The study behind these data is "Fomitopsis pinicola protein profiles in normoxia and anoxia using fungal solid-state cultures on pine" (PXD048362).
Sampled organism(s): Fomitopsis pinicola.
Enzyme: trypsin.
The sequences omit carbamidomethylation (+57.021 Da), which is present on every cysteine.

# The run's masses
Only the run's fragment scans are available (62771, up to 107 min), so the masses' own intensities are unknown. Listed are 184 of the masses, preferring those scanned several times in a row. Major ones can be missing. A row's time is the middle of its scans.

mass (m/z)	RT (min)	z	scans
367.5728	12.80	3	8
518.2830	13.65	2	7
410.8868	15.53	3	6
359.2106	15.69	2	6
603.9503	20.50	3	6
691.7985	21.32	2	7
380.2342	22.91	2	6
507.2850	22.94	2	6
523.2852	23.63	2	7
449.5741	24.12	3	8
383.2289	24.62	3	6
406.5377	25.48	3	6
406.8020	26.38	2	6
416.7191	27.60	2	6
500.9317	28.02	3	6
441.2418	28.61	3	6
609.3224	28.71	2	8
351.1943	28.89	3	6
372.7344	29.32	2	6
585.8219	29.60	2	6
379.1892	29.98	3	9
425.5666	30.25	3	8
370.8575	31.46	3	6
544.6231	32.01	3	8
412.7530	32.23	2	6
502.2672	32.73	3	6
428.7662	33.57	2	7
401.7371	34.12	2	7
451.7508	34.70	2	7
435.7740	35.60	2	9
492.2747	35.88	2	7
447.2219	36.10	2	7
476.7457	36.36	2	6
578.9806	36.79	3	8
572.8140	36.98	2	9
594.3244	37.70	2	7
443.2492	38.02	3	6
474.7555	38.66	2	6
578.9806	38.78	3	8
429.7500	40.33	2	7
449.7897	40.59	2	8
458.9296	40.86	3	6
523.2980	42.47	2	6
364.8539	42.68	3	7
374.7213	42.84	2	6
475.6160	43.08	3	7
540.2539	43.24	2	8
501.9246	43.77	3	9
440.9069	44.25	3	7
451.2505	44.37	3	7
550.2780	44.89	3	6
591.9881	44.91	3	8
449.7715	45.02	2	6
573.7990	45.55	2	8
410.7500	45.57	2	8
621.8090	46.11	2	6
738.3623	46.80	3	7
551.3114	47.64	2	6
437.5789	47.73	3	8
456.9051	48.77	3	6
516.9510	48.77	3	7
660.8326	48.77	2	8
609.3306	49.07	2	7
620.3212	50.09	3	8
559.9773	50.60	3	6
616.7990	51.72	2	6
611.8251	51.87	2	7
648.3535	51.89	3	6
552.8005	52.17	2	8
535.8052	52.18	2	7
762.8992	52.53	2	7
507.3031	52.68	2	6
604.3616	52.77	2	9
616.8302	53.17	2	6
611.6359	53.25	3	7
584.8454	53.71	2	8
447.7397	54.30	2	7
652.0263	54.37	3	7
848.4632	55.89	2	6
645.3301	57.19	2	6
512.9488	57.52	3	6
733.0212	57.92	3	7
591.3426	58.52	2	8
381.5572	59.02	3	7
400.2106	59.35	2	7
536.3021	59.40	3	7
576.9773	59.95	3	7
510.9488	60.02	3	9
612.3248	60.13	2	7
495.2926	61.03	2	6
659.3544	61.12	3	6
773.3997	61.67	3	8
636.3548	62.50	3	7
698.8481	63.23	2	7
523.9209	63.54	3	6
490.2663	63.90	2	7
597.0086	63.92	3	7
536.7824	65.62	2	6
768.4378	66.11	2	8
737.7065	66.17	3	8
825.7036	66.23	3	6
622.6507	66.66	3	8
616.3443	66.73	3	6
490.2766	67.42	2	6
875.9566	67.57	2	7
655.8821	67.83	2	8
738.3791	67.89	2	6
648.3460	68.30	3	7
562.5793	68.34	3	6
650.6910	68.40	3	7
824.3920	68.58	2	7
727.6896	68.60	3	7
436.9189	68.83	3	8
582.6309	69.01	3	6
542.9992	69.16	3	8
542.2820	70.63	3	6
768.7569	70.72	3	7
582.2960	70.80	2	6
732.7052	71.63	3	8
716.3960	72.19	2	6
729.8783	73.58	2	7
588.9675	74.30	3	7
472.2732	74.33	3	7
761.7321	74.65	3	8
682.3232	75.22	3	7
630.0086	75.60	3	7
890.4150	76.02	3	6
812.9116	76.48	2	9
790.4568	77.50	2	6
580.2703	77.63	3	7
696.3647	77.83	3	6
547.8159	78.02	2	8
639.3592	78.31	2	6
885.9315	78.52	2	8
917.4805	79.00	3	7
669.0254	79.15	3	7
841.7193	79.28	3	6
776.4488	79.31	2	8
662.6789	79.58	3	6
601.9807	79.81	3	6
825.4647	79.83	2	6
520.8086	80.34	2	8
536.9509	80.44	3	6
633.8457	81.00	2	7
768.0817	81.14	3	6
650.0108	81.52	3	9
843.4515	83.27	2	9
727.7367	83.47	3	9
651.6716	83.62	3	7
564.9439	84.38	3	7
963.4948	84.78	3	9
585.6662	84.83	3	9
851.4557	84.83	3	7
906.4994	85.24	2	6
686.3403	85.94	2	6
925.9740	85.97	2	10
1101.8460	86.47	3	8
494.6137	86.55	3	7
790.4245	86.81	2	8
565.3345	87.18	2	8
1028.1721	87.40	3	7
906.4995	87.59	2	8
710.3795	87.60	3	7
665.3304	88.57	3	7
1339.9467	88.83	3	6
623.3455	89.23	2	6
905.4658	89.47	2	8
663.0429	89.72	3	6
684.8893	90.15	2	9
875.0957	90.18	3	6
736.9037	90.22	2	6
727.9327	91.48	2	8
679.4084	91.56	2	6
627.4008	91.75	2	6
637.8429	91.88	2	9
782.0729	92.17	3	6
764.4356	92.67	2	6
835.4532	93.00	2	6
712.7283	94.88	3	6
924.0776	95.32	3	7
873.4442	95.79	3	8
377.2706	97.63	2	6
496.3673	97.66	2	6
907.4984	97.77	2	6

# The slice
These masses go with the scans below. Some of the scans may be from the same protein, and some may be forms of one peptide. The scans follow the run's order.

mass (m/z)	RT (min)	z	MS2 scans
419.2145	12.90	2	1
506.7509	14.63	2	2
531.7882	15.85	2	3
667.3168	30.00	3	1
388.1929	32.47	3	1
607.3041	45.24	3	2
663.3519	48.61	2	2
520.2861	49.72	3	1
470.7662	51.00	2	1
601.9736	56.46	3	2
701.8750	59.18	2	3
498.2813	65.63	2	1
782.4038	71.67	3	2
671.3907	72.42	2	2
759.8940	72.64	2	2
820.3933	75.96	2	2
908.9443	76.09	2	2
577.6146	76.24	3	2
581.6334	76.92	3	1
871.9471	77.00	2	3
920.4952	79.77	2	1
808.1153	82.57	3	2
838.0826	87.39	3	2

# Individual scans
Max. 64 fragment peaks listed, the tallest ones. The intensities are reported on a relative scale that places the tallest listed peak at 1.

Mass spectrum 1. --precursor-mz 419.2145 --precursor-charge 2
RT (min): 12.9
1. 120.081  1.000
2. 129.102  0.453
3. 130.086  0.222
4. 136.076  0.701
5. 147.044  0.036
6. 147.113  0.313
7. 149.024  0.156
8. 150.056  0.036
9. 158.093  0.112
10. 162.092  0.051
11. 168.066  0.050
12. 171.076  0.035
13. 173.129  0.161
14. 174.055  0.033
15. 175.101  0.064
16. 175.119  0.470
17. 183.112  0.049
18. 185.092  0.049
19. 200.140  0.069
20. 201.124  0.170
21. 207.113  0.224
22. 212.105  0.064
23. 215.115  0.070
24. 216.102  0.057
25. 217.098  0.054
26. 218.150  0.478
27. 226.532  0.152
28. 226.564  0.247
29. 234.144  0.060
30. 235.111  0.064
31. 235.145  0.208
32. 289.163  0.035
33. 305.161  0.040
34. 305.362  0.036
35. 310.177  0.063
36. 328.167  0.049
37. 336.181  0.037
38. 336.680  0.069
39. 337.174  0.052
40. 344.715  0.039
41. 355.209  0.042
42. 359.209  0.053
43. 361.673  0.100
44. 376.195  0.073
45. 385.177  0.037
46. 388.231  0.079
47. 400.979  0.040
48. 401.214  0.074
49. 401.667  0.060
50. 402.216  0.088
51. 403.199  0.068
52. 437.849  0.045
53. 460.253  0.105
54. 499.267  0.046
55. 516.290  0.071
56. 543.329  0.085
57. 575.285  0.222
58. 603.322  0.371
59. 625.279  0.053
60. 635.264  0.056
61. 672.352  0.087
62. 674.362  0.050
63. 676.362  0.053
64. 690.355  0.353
Rank 1: FSSQVNR
Est. probability: 99%
From: Ammonium-dependent carbamoyl phosphate synthetase (FOMPIDRAFT_95678, S8FML4, Fomitopsis schrenkii)
Ions assigned:
immonium F 120.081
y1 175.119
y5 603.322
y6 690.355
a2 207.113
y1-17 158.093
y3 388.231
y4 516.290
b2 235.111
b2-18 217.098
y4-17 499.267
y2 289.163

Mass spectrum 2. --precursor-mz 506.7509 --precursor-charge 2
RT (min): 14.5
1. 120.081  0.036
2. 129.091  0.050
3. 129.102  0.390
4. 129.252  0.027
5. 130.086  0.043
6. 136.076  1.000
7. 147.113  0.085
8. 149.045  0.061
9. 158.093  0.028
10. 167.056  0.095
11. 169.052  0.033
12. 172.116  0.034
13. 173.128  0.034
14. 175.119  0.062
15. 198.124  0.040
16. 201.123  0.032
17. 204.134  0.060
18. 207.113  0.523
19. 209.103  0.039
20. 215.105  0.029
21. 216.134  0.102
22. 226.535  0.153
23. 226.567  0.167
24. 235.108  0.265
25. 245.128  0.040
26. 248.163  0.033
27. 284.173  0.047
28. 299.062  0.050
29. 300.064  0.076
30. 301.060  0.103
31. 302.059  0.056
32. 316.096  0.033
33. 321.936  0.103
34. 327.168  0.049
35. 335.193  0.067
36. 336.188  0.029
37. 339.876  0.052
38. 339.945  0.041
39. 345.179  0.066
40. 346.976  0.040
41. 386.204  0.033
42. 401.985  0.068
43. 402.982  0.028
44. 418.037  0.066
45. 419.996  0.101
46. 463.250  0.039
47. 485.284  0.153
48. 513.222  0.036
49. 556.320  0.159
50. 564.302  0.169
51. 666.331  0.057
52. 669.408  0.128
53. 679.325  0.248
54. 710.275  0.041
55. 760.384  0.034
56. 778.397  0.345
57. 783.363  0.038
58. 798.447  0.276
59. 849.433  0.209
Rank 1: YAVDTQSTK
Est. probability: 99%
From: NAD-binding protein (FOMPIDRAFT_79861, S8F5T6, Fomitopsis schrenkii)
Ions assigned:
immonium Y 136.076
a2 207.113
y1-18 129.102
y7 778.397
b2 235.108
y6 679.325
y8 849.433
y5 564.302
y1 147.113
y3 335.193
y1-17 130.086
y4 463.250
y7-18 760.384
y2 248.163
int. VD 215.105
Probably co-isolated: SKEIAPGVGR/2 at m/z 507.29, with y1 175.119, b2 216.134, b3 345.179, y5 485.284, y6 556.320, y7 669.408, y8 798.447

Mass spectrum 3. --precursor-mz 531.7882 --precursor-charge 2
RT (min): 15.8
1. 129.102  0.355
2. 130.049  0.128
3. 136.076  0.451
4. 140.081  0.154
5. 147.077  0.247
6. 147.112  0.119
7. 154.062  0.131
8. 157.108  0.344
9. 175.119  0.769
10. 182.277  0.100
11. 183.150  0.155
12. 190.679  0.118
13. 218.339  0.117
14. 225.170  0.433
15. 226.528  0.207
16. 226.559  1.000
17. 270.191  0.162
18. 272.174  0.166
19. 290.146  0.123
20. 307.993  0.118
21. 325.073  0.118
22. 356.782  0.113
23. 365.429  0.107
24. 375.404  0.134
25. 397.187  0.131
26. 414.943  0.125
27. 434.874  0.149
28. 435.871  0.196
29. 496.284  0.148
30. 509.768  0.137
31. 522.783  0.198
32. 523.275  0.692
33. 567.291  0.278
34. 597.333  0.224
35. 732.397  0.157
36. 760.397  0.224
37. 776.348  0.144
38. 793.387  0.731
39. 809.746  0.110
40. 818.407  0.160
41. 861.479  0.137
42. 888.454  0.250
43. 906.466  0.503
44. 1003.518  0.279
Rank 1: RLPETYQR
Est. probability: 99%
From: NAD-specific glutamate dehydrogenase (FOMPIDRAFT_1023833, S8E6H1, Fomitopsis schrenkii)
Ions assigned:
y1 175.119
y6 793.387
p-17^2 523.275
y7 906.466
immonium Y 136.076
y1-18 157.108
y4 567.291
b7 888.454
b6 760.397
b5 597.333
p-18^2 522.783
b2 270.191
a6 732.397
b4 496.284
y6-17 776.348

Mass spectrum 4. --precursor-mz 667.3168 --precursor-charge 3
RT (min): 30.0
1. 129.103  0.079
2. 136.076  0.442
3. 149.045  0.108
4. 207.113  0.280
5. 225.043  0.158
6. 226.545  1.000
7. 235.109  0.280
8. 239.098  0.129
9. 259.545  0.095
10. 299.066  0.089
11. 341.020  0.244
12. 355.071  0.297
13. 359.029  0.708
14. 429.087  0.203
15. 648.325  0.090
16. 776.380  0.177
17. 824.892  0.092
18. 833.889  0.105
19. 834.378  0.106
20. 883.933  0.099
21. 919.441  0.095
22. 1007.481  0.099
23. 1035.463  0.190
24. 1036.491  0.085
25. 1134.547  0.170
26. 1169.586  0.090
Rank 1: YAVDTQSTKETQELCAR
Est. probability: 90%
From: NAD-binding protein (FOMPIDRAFT_79861, S8F5T6, Fomitopsis schrenkii)
Ions assigned:
immonium Y 136.076
b2 235.109
a2 207.113
y6 776.380
y9 1134.547
y14^2 833.889
y14-18^2 824.892
y5 648.325

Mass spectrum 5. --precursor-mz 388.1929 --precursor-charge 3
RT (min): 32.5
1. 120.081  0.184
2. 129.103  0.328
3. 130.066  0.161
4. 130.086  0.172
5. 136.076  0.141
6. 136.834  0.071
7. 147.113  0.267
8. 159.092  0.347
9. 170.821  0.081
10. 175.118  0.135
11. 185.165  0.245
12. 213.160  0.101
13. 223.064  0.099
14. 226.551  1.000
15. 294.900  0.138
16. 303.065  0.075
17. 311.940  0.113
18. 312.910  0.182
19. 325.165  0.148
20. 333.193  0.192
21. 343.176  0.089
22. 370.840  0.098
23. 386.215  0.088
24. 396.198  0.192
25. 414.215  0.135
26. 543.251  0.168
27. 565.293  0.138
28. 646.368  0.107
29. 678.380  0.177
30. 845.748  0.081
Rank 1: ERGAETWWK
Est. probability: 99%
From: NAD-specific glutamate dehydrogenase (FOMPIDRAFT_1023833, S8E6H1, Fomitopsis schrenkii)
Ions assigned:
immonium W 159.092
y1-18 129.103
y1 147.113
b4-18 396.198
y2 333.193
y1-17 130.086
b5 543.251
b3-18 325.165
b4 414.215
b3 343.176
a4 386.215

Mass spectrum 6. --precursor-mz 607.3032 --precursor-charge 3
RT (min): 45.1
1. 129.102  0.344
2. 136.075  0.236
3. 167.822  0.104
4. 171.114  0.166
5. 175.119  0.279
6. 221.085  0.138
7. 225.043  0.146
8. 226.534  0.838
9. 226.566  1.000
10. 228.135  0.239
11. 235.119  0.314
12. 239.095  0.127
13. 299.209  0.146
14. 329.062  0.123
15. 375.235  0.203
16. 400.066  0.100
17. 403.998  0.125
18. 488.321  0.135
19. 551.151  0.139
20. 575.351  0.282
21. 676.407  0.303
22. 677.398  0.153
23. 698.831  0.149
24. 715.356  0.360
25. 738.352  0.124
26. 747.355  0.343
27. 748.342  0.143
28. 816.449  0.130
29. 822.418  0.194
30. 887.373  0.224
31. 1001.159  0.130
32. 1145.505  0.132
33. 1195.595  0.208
Rank 1: LGGVPHDTYGM(+15.99)TSLSIR
Est. probability: 99%
From: NAD-specific glutamate dehydrogenase (FOMPIDRAFT_1023833, S8E6H1, Fomitopsis schrenkii)
Ions assigned:
y13-64^2 715.356
y13^2 747.355
y5 575.351
y1 175.119
b3 228.135
immonium Y 136.075
y11-64 1195.595
y3 375.235
b2 171.114
y12^2 698.831
y4 488.321
y13-18^2 738.352

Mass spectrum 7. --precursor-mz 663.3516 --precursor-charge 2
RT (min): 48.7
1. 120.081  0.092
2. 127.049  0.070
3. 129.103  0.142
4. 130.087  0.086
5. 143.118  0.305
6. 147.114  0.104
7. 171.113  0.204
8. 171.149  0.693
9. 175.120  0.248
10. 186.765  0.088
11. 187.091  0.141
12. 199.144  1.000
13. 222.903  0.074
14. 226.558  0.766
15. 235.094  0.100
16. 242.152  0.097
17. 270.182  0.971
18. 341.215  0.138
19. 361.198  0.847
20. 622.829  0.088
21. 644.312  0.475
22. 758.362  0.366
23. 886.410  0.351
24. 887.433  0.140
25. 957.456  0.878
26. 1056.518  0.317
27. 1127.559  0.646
Rank 1: VVAVAQNPADWR
Est. probability: 99%
From: NAD-binding protein (FOMPIDRAFT_79861, S8F5T6, Fomitopsis schrenkii)
Ions assigned:
b2 199.144
b3 270.182
y8 957.456
y2 361.198
a2 171.149
y10 1127.559
y5 644.312
y6 758.362
y7 886.410
y9 1056.518
int. VA-28 143.118
y1 175.120
int. VA 171.113
int. AVA 242.152

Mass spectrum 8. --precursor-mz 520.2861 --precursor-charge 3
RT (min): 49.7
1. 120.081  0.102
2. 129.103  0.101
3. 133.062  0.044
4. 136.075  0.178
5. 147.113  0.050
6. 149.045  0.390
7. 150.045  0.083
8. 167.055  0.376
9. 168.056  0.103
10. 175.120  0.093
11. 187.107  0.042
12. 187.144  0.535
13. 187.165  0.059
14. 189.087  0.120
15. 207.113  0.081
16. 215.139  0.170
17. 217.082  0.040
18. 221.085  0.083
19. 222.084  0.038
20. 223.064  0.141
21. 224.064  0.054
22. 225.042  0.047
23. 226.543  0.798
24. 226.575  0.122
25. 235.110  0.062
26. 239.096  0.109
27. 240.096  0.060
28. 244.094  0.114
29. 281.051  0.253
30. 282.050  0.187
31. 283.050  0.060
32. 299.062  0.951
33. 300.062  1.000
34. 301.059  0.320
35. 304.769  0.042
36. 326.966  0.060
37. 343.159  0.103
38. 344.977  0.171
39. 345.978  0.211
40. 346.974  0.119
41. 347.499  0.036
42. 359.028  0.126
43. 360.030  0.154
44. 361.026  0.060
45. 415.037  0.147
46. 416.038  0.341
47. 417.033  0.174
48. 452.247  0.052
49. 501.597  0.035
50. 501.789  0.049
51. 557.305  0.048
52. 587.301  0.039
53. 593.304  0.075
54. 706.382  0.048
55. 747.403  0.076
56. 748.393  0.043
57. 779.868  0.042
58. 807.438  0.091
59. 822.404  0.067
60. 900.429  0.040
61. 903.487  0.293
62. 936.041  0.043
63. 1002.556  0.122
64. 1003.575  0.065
Rank 1: TLVDQVGVDELSKR
Est. probability: 90%
From: NAD-specific glutamate dehydrogenase (FOMPIDRAFT_1023833, S8E6H1, Fomitopsis schrenkii)
Ions assigned:
a2 187.144
y8 903.487
b2 215.139
y9 1002.556
y1 175.120
y6 747.403
y8^2 452.247
y9^2 501.789
y10-17^2 557.305

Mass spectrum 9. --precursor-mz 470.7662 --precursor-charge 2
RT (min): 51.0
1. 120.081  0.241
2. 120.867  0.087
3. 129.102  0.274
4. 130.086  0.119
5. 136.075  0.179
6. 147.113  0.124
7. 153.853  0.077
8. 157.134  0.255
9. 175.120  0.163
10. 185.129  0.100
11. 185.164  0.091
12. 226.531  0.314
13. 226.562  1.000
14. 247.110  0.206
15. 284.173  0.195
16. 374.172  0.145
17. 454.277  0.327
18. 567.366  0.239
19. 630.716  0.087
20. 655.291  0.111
Rank 1: (-17.03)-QYVLGIHK
Est. probability: 99%
From: NAD-specific glutamate dehydrogenase (FOMPIDRAFT_1023833, S8E6H1, Fomitopsis schrenkii)
Ions assigned:
y4 454.277
y1-18 129.102
y5 567.366
a2 247.110
y2 284.173
immonium Y 136.075
b3 374.172
y1 147.113
y1-17 130.086

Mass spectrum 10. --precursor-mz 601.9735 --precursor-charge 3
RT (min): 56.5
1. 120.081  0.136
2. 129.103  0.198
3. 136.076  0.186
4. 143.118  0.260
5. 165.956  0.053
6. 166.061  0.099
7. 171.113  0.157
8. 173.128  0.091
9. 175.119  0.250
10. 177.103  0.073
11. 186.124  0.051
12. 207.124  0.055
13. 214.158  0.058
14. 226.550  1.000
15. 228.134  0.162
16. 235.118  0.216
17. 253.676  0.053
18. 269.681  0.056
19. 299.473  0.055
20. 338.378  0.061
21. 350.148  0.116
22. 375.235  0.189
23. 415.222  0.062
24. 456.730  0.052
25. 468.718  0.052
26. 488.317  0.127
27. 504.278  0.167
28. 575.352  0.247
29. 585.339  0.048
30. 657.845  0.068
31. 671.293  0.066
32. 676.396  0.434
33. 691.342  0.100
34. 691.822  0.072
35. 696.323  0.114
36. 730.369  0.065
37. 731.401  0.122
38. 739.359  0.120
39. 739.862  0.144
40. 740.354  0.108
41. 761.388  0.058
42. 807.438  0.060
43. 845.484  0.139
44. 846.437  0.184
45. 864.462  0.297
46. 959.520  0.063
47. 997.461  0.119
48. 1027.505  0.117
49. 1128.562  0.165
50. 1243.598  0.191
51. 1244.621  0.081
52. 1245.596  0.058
Compared with scan 6, the neutral mass is about 15.99 Da lighter. Shared peaks include scan 6's b2, b3, y1, y3, y4 and y5. Shifted by that mass, divided by the ion's charge: scan 6's y13^2 to 739.359.
Rank 1: LGGVPHDTYGMTSLSIR
Est. probability: 99%
From: NAD-specific glutamate dehydrogenase (FOMPIDRAFT_1023833, S8E6H1, Fomitopsis schrenkii)
Ions assigned:
y6 676.396
y8 864.462
a2 143.118
y1 175.119
y5 575.352
int. PH 235.118
y11 1243.598
y3 375.235
immonium Y 136.076
y10 1128.562
b3 228.134
b2 171.113
y13^2+i 739.862
y4 488.317
y13^2 739.359
b10 997.461
int. PHD 350.148
y7 807.438
int. PH-28 207.124

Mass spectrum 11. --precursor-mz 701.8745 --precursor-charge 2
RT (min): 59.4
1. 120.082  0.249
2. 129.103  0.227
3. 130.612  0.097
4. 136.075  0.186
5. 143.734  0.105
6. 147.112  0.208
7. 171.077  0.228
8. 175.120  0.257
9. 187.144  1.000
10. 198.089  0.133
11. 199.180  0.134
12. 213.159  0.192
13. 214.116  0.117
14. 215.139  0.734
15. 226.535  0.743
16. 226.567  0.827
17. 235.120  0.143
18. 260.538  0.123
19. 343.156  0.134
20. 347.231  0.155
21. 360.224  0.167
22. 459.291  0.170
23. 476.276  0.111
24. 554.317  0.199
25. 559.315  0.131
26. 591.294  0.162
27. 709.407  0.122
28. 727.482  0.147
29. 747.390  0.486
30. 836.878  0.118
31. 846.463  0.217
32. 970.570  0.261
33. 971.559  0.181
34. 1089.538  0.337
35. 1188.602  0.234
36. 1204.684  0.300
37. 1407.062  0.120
Against scan 8, this peptide measures about 156.10 Da lighter. The peaks in common include that scan's b2. Moved by the same mass: that scan's y6 to 591.294 (y5 here), y8 to 747.390 (y7 here), y9 to 846.463 (y8 here).
Rank 1: TLVDQVGVDELSK
Est. probability: 99%
From: NAD-specific glutamate dehydrogenase (FOMPIDRAFT_1023833, S8E6H1, Fomitopsis schrenkii)
Ions assigned:
a2 187.144
b2 215.139
y7 747.390
y10 1089.538
y11 1188.602
y1-18 129.103
y8 846.463
y1 147.112
y5 591.294
y3 347.231
y4 476.276

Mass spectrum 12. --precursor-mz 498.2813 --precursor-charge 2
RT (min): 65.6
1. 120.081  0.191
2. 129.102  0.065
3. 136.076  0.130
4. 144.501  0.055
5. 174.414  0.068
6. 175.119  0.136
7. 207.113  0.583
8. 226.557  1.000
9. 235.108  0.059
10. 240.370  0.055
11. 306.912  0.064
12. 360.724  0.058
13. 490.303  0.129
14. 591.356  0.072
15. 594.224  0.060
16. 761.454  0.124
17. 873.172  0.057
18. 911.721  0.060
Rank 1: SFGITPFVK
Est. probability: 90%
From: Ammonium-dependent carbamoyl phosphate synthetase (FOMPIDRAFT_95678, S8FML4, Fomitopsis schrenkii)
Ions assigned:
a2 207.113
immonium F 120.081
y4 490.303
y7 761.454
y5 591.356
y1-18 129.102
b2 235.108

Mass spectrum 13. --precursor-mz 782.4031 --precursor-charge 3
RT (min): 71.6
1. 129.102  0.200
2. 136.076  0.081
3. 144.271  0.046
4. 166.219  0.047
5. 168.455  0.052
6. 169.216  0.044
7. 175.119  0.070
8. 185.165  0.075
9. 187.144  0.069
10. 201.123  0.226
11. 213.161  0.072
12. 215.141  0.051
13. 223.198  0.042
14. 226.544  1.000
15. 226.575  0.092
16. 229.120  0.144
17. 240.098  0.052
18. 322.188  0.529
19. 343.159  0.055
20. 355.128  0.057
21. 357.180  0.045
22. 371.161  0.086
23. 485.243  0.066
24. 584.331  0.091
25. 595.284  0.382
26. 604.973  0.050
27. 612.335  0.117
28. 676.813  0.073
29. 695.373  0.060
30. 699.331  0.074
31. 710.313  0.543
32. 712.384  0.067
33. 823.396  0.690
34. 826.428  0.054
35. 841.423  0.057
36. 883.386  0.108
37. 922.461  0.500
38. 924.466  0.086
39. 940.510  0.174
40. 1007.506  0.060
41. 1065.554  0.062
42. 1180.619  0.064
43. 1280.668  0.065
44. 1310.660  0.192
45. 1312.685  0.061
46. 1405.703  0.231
Rank 1: VEQQDVKLPSGEIVLDGTDFR
Est. probability: 99%
From: NAD-specific glutamate dehydrogenase (FOMPIDRAFT_1023833, S8E6H1, Fomitopsis schrenkii)
Ions assigned:
y7 823.396
y6 710.313
y2 322.188
y8 922.461
y5 595.284
y13 1405.703
a2 201.123
b12 1310.660
b8 940.510
b2 229.120
int. IV-28 185.165
b6 699.331
int. IV 213.161
y1 175.119
b13^2 712.384
b4 485.243
b3 357.180

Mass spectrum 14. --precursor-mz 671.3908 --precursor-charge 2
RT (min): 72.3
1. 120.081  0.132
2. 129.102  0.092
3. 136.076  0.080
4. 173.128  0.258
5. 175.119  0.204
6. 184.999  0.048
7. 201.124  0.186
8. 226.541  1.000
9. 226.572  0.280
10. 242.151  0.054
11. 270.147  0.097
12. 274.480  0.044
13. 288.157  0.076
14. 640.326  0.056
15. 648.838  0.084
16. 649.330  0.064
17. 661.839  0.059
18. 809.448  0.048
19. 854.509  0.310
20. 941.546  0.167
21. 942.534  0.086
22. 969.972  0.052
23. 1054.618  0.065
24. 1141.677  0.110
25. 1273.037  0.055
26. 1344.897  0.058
Rank 1: SLSLSPQVLIER
Est. probability: 90%
From: Ammonium-dependent carbamoyl phosphate synthetase (FOMPIDRAFT_95678, S8FML4, Fomitopsis schrenkii)
Ions assigned:
y7 854.509
a2 173.128
y1 175.119
b2 201.124
y8 941.546
y10 1141.677
b3-18 270.147
b3 288.157
y9 1054.618

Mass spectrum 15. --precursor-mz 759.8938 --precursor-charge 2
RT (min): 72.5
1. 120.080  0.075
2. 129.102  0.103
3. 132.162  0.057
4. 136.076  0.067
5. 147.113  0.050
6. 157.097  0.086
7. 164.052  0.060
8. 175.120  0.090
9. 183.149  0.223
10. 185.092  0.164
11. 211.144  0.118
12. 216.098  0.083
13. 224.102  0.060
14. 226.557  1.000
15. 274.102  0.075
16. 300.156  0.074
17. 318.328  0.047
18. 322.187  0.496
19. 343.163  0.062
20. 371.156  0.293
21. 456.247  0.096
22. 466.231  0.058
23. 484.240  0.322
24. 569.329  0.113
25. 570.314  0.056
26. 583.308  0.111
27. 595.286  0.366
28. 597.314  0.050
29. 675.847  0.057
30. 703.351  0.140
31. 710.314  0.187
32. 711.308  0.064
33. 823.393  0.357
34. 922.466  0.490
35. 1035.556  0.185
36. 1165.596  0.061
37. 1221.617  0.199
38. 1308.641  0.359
Against scan 13, the neutral mass is about 826.41 Da lighter. Shared peaks include that scan's y1, y2, y5, y6, y7 and y8. Shifted by that mass: scan 13's b12 to 484.240 (b5 here).
Rank 1: LPSGEIVLDGTDFR
Est. probability: 99%
From: NAD-specific glutamate dehydrogenase (FOMPIDRAFT_1023833, S8E6H1, Fomitopsis schrenkii)
Ions assigned:
y2 322.187
y8 922.466
y5 595.286
y12 1308.641
y7 823.393
b5 484.240
int. PSGE 371.156
a2 183.149
y11 1221.617
y6 710.314
y9 1035.556
int. PS 185.092
y13^2 703.351
b2 211.144
a6 569.329
int. PSGEIV 583.308
a5 456.247
y1 175.120
int. PS-28 157.097
immonium F 120.080
int. SGE 274.102
int. GEI 300.156
b5-18 466.231
b6 597.314

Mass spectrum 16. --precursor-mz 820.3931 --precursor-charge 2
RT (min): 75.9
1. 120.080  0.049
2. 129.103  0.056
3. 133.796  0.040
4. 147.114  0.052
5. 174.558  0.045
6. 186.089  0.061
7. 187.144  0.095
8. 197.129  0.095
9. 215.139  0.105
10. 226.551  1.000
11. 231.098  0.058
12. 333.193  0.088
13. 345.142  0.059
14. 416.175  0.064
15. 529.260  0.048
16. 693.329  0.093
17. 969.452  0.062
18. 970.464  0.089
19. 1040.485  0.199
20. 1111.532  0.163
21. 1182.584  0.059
Rank 1: ITENAAAEFSCIWK
Est. probability: 99%
From: NAD-specific glutamate dehydrogenase (FOMPIDRAFT_1023833, S8E6H1, Fomitopsis schrenkii)
Ions assigned:
y8 1040.485
y9 1111.532
b2 215.139
a2 187.144
b2-18 197.129
y5 693.329
y2 333.193
y7 969.452
int. NA 186.089
int. TEN 345.142
y10 1182.584
int. TE 231.098
y1-18 129.103
y1 147.114
immonium F 120.080
b5 529.260

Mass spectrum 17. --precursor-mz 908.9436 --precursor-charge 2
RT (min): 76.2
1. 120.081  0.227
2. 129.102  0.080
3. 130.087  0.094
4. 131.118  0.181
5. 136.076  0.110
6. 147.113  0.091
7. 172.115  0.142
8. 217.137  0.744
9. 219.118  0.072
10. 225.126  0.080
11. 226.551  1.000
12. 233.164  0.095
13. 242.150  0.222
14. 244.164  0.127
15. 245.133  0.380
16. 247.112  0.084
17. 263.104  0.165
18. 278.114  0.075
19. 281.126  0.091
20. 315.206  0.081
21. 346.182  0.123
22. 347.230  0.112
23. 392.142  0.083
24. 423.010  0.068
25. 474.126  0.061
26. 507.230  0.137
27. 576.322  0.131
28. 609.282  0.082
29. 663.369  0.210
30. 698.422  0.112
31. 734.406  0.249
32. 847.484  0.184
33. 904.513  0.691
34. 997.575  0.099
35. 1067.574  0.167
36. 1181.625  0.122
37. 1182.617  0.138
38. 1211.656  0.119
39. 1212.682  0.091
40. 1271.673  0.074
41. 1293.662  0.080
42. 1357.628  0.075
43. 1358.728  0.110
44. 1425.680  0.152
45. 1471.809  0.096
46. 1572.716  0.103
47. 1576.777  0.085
Rank 1: MLFDENYGLASTQSLK
Est. probability: 99%
From: NAD-specific glutamate dehydrogenase (FOMPIDRAFT_1023833, S8E6H1, Fomitopsis schrenkii)
Ions assigned:
a2 217.137
y9 904.513
b2 245.133
y7 734.406
immonium F 120.081
int. GLA 242.150
y6 663.369
y8 847.484
y10 1067.574
int. FD 263.104
y13 1425.680
b4 507.230
y11 1181.625
y3 347.230
immonium Y 136.076
y1-17 130.087
y1 147.113
y1-18 129.102
int. NY 278.114

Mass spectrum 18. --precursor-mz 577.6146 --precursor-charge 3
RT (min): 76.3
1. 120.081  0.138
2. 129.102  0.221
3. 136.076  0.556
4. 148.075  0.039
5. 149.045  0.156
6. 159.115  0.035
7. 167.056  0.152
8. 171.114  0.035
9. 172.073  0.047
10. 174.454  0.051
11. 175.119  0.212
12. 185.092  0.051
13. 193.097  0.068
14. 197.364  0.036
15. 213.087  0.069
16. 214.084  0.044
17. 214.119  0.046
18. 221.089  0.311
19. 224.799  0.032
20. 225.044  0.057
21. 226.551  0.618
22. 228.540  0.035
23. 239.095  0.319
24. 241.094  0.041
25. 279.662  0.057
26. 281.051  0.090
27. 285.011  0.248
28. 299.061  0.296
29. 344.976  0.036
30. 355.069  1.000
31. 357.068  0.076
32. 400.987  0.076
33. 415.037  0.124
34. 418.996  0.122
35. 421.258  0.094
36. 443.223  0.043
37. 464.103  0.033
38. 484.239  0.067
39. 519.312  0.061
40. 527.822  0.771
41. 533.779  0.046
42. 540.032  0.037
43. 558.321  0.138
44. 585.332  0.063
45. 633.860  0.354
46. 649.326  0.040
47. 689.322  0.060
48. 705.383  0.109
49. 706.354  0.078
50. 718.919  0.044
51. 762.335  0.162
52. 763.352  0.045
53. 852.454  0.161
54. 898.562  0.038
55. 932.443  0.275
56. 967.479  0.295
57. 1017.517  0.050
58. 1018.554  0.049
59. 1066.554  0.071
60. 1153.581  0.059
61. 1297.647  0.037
Rank 1: YGVNGSSVDFFHFVR
Est. probability: 99%
From: NAD-specific glutamate dehydrogenase (FOMPIDRAFT_1023833, S8E6H1, Fomitopsis schrenkii)
Ions assigned:
immonium Y 136.076
b2 221.089
y7 967.479
y1 175.119
y6 852.454
immonium F 120.081
y4 558.321
y5 705.383
y3 421.258
y12^2 706.354
y8 1066.554
a2 193.097
y7^2 484.239
y9 1153.581
y4^2 279.662
y8^2 533.779
y11^2 649.326
y11 1297.647

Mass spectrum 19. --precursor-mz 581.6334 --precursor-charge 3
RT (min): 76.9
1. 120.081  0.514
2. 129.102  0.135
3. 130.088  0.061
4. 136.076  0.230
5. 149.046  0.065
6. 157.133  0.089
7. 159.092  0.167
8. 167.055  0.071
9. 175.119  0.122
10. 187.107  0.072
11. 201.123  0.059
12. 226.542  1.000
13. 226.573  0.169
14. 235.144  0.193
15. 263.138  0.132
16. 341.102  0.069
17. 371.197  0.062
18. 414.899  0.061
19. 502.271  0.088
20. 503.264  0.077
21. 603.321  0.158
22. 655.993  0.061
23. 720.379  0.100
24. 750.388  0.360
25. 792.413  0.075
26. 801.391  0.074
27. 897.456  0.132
Rank 1: YVVEGANLFFTQQAR
Est. probability: 90%
From: NAD-specific glutamate dehydrogenase (FOMPIDRAFT_1023833, S8E6H1, Fomitopsis schrenkii)
Ions assigned:
immonium F 120.081
y6 750.388
immonium Y 136.076
a2 235.144
y5 603.321
b2 263.138
y7 897.456
y1 175.119
y4 502.271

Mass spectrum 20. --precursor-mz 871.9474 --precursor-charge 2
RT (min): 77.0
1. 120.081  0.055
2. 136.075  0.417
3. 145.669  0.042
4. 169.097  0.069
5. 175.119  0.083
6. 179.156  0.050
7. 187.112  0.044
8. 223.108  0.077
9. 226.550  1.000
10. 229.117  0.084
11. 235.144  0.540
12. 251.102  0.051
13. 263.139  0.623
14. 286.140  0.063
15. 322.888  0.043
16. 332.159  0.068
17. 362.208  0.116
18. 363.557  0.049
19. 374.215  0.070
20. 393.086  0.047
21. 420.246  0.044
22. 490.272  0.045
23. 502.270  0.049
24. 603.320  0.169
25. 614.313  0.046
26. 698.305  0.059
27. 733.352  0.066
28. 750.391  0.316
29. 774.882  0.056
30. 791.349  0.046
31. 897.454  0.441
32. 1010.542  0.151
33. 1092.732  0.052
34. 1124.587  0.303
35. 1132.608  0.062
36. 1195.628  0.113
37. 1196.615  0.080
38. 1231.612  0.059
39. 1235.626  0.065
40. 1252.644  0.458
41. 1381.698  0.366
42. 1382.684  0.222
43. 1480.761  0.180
Same neutral mass as scan 19, in a different charge state and at about the same time. Recurring here: that scan's b2, y1, y4, y5, y6 and y7.
Rank 1: YVVEGANLFFTQQAR
Est. probability: 99%
From: NAD-specific glutamate dehydrogenase (FOMPIDRAFT_1023833, S8E6H1, Fomitopsis schrenkii)
Ions assigned:
b2 263.139
a2 235.144
y11 1252.644
y7 897.454
immonium Y 136.075
y12 1381.698
y6 750.391
y9 1124.587
y13 1480.761
y5 603.320
y8 1010.542
b3 362.208
y10 1195.628
int. VE 229.117
y1 175.119
y3 374.215
b7 733.352
y11-17 1235.626
int. VEG 286.140
immonium F 120.081
y4 502.270

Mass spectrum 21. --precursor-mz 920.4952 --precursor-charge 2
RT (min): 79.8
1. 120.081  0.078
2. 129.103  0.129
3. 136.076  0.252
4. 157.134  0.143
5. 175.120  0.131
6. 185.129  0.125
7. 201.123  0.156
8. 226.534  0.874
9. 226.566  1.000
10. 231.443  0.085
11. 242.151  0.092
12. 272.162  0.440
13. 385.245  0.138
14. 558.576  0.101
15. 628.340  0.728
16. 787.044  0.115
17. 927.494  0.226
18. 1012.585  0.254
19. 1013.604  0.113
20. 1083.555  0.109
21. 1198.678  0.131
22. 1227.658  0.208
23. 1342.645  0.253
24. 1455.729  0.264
Rank 1: TVAIIDGSGVLADPAGLDR
Est. probability: 90%
From: NAD-specific glutamate dehydrogenase (FOMPIDRAFT_1023833, S8E6H1, Fomitopsis schrenkii)
Ions assigned:
y6 628.340
b3 272.162
y15 1455.729
y14 1342.645
y9 927.494
b2 201.123
b4 385.245
y1 175.120
int. AGL 242.151

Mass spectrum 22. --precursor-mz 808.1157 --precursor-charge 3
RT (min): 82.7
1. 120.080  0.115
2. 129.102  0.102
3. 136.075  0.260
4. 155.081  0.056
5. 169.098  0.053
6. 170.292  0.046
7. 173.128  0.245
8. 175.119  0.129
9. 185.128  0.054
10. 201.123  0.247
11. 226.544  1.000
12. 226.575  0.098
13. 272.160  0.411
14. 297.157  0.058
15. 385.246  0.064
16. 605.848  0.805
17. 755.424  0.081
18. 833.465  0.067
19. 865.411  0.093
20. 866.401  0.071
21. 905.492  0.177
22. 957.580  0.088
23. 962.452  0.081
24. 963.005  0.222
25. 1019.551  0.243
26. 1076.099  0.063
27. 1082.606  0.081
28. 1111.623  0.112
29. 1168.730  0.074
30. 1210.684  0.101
Relative to scan 21, this peptide measures about 582.35 Da heavier. Shared peaks include scan 21's b2, b3, b4 and y1. Moved by the same mass: scan 21's y6 to 1210.684 (y11 here).
Rank 1: TVAIIDGSGVLADPAGLDRAELIR
Est. probability: 90%
From: NAD-specific glutamate dehydrogenase (FOMPIDRAFT_1023833, S8E6H1, Fomitopsis schrenkii)
Ions assigned:
y11^2 605.848
b3 272.160
b2 201.123
a2 173.128
y20^2 1019.551
y19^2 963.005
y18^2 905.492
y1 175.119
y22^2 1111.623
y11 1210.684
y14^2 755.424
y16^2 833.465
b4 385.246
y21^2 1076.099
int. AI 185.128
int. PA 169.098

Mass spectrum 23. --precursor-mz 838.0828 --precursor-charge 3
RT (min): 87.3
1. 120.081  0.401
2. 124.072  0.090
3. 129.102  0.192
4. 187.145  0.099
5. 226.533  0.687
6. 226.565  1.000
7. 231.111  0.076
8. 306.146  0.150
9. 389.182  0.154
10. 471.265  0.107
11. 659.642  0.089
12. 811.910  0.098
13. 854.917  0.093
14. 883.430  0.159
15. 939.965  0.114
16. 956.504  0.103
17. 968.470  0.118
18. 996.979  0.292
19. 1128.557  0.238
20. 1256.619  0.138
Rank 1: SAFTLGGLGSGFANDADELRDLSAK
Est. probability: 90%
From: Ammonium-dependent carbamoyl phosphate synthetase (FOMPIDRAFT_95678, S8FML4, Fomitopsis schrenkii)
Ions assigned:
immonium F 120.081
y20^2 996.979
y1-18 129.102
y17^2 883.430
b4-18 389.182
b3 306.146
p^2 1256.619
y19^2 968.470
y18^2 939.965
y16^2 854.917

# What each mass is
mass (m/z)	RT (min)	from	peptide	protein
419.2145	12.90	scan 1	FSSQVNR	Ammonium-dependent carbamoyl phosphate synthetase (S8FML4)
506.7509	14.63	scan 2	YAVDTQSTK	NAD-binding protein (S8F5T6)
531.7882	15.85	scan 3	RLPETYQR	NAD-specific glutamate dehydrogenase (S8E6H1)
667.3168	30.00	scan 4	YAVDTQSTKETQELCAR	NAD-binding protein (S8F5T6)
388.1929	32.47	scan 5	ERGAETWWK	NAD-specific glutamate dehydrogenase (S8E6H1)
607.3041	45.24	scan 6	LGGVPHDTYGM(+15.99)TSLSIR	NAD-specific glutamate dehydrogenase (S8E6H1)
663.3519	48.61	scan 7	VVAVAQNPADWR	NAD-binding protein (S8F5T6)
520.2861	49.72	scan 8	TLVDQVGVDELSKR	NAD-specific glutamate dehydrogenase (S8E6H1)
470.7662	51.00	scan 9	(-17.03)-QYVLGIHK	NAD-specific glutamate dehydrogenase (S8E6H1)
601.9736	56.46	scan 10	LGGVPHDTYGMTSLSIR	NAD-specific glutamate dehydrogenase (S8E6H1)
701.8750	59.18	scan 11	TLVDQVGVDELSK	NAD-specific glutamate dehydrogenase (S8E6H1)
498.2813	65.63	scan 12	SFGITPFVK	Ammonium-dependent carbamoyl phosphate synthetase (S8FML4)
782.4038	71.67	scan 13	VEQQDVKLPSGEIVLDGTDFR	NAD-specific glutamate dehydrogenase (S8E6H1)
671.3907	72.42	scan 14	SLSLSPQVLIER	Ammonium-dependent carbamoyl phosphate synthetase (S8FML4)
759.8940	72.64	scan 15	LPSGEIVLDGTDFR	NAD-specific glutamate dehydrogenase (S8E6H1)
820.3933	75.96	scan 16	ITENAAAEFSCIWK	NAD-specific glutamate dehydrogenase (S8E6H1)
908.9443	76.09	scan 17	MLFDENYGLASTQSLK	NAD-specific glutamate dehydrogenase (S8E6H1)
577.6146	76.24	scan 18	YGVNGSSVDFFHFVR	NAD-specific glutamate dehydrogenase (S8E6H1)
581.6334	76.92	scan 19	YVVEGANLFFTQQAR	NAD-specific glutamate dehydrogenase (S8E6H1)
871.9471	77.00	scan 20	YVVEGANLFFTQQAR	NAD-specific glutamate dehydrogenase (S8E6H1)
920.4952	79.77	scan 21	TVAIIDGSGVLADPAGLDR	NAD-specific glutamate dehydrogenase (S8E6H1)
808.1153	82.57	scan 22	TVAIIDGSGVLADPAGLDRAELIR	NAD-specific glutamate dehydrogenase (S8E6H1)
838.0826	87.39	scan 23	SAFTLGGLGSGFANDADELRDLSAK	Ammonium-dependent carbamoyl phosphate synthetase (S8FML4)

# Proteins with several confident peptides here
- Scans 1, 12, 14 and 23: 4 peptides of Ammonium-dependent carbamoyl phosphate synthetase (FOMPIDRAFT_95678, S8FML4, Fomitopsis schrenkii). These scans cover residues 247-283, 440-446 and 589-597 of its 1167 residues.
- Scans 2, 4 and 7: 3 peptides of NAD-binding protein (FOMPIDRAFT_79861, S8F5T6, Fomitopsis schrenkii). These scans cover residues 32-43 and 218-234 of its 345 residues.
- Scans 3, 5, 6, 8, 9, 10, 11, 13, 15, 16, 17, 18, 19, 20, 21 and 22: 14 peptides of NAD-specific glutamate dehydrogenase (FOMPIDRAFT_1023833, S8E6H1, Fomitopsis schrenkii). These scans cover residues 549-564, 643-651, 662-686, 719-742, 767-787, 828-842, 907-920, 972-992 and 1007-1021 of its 1025 residues.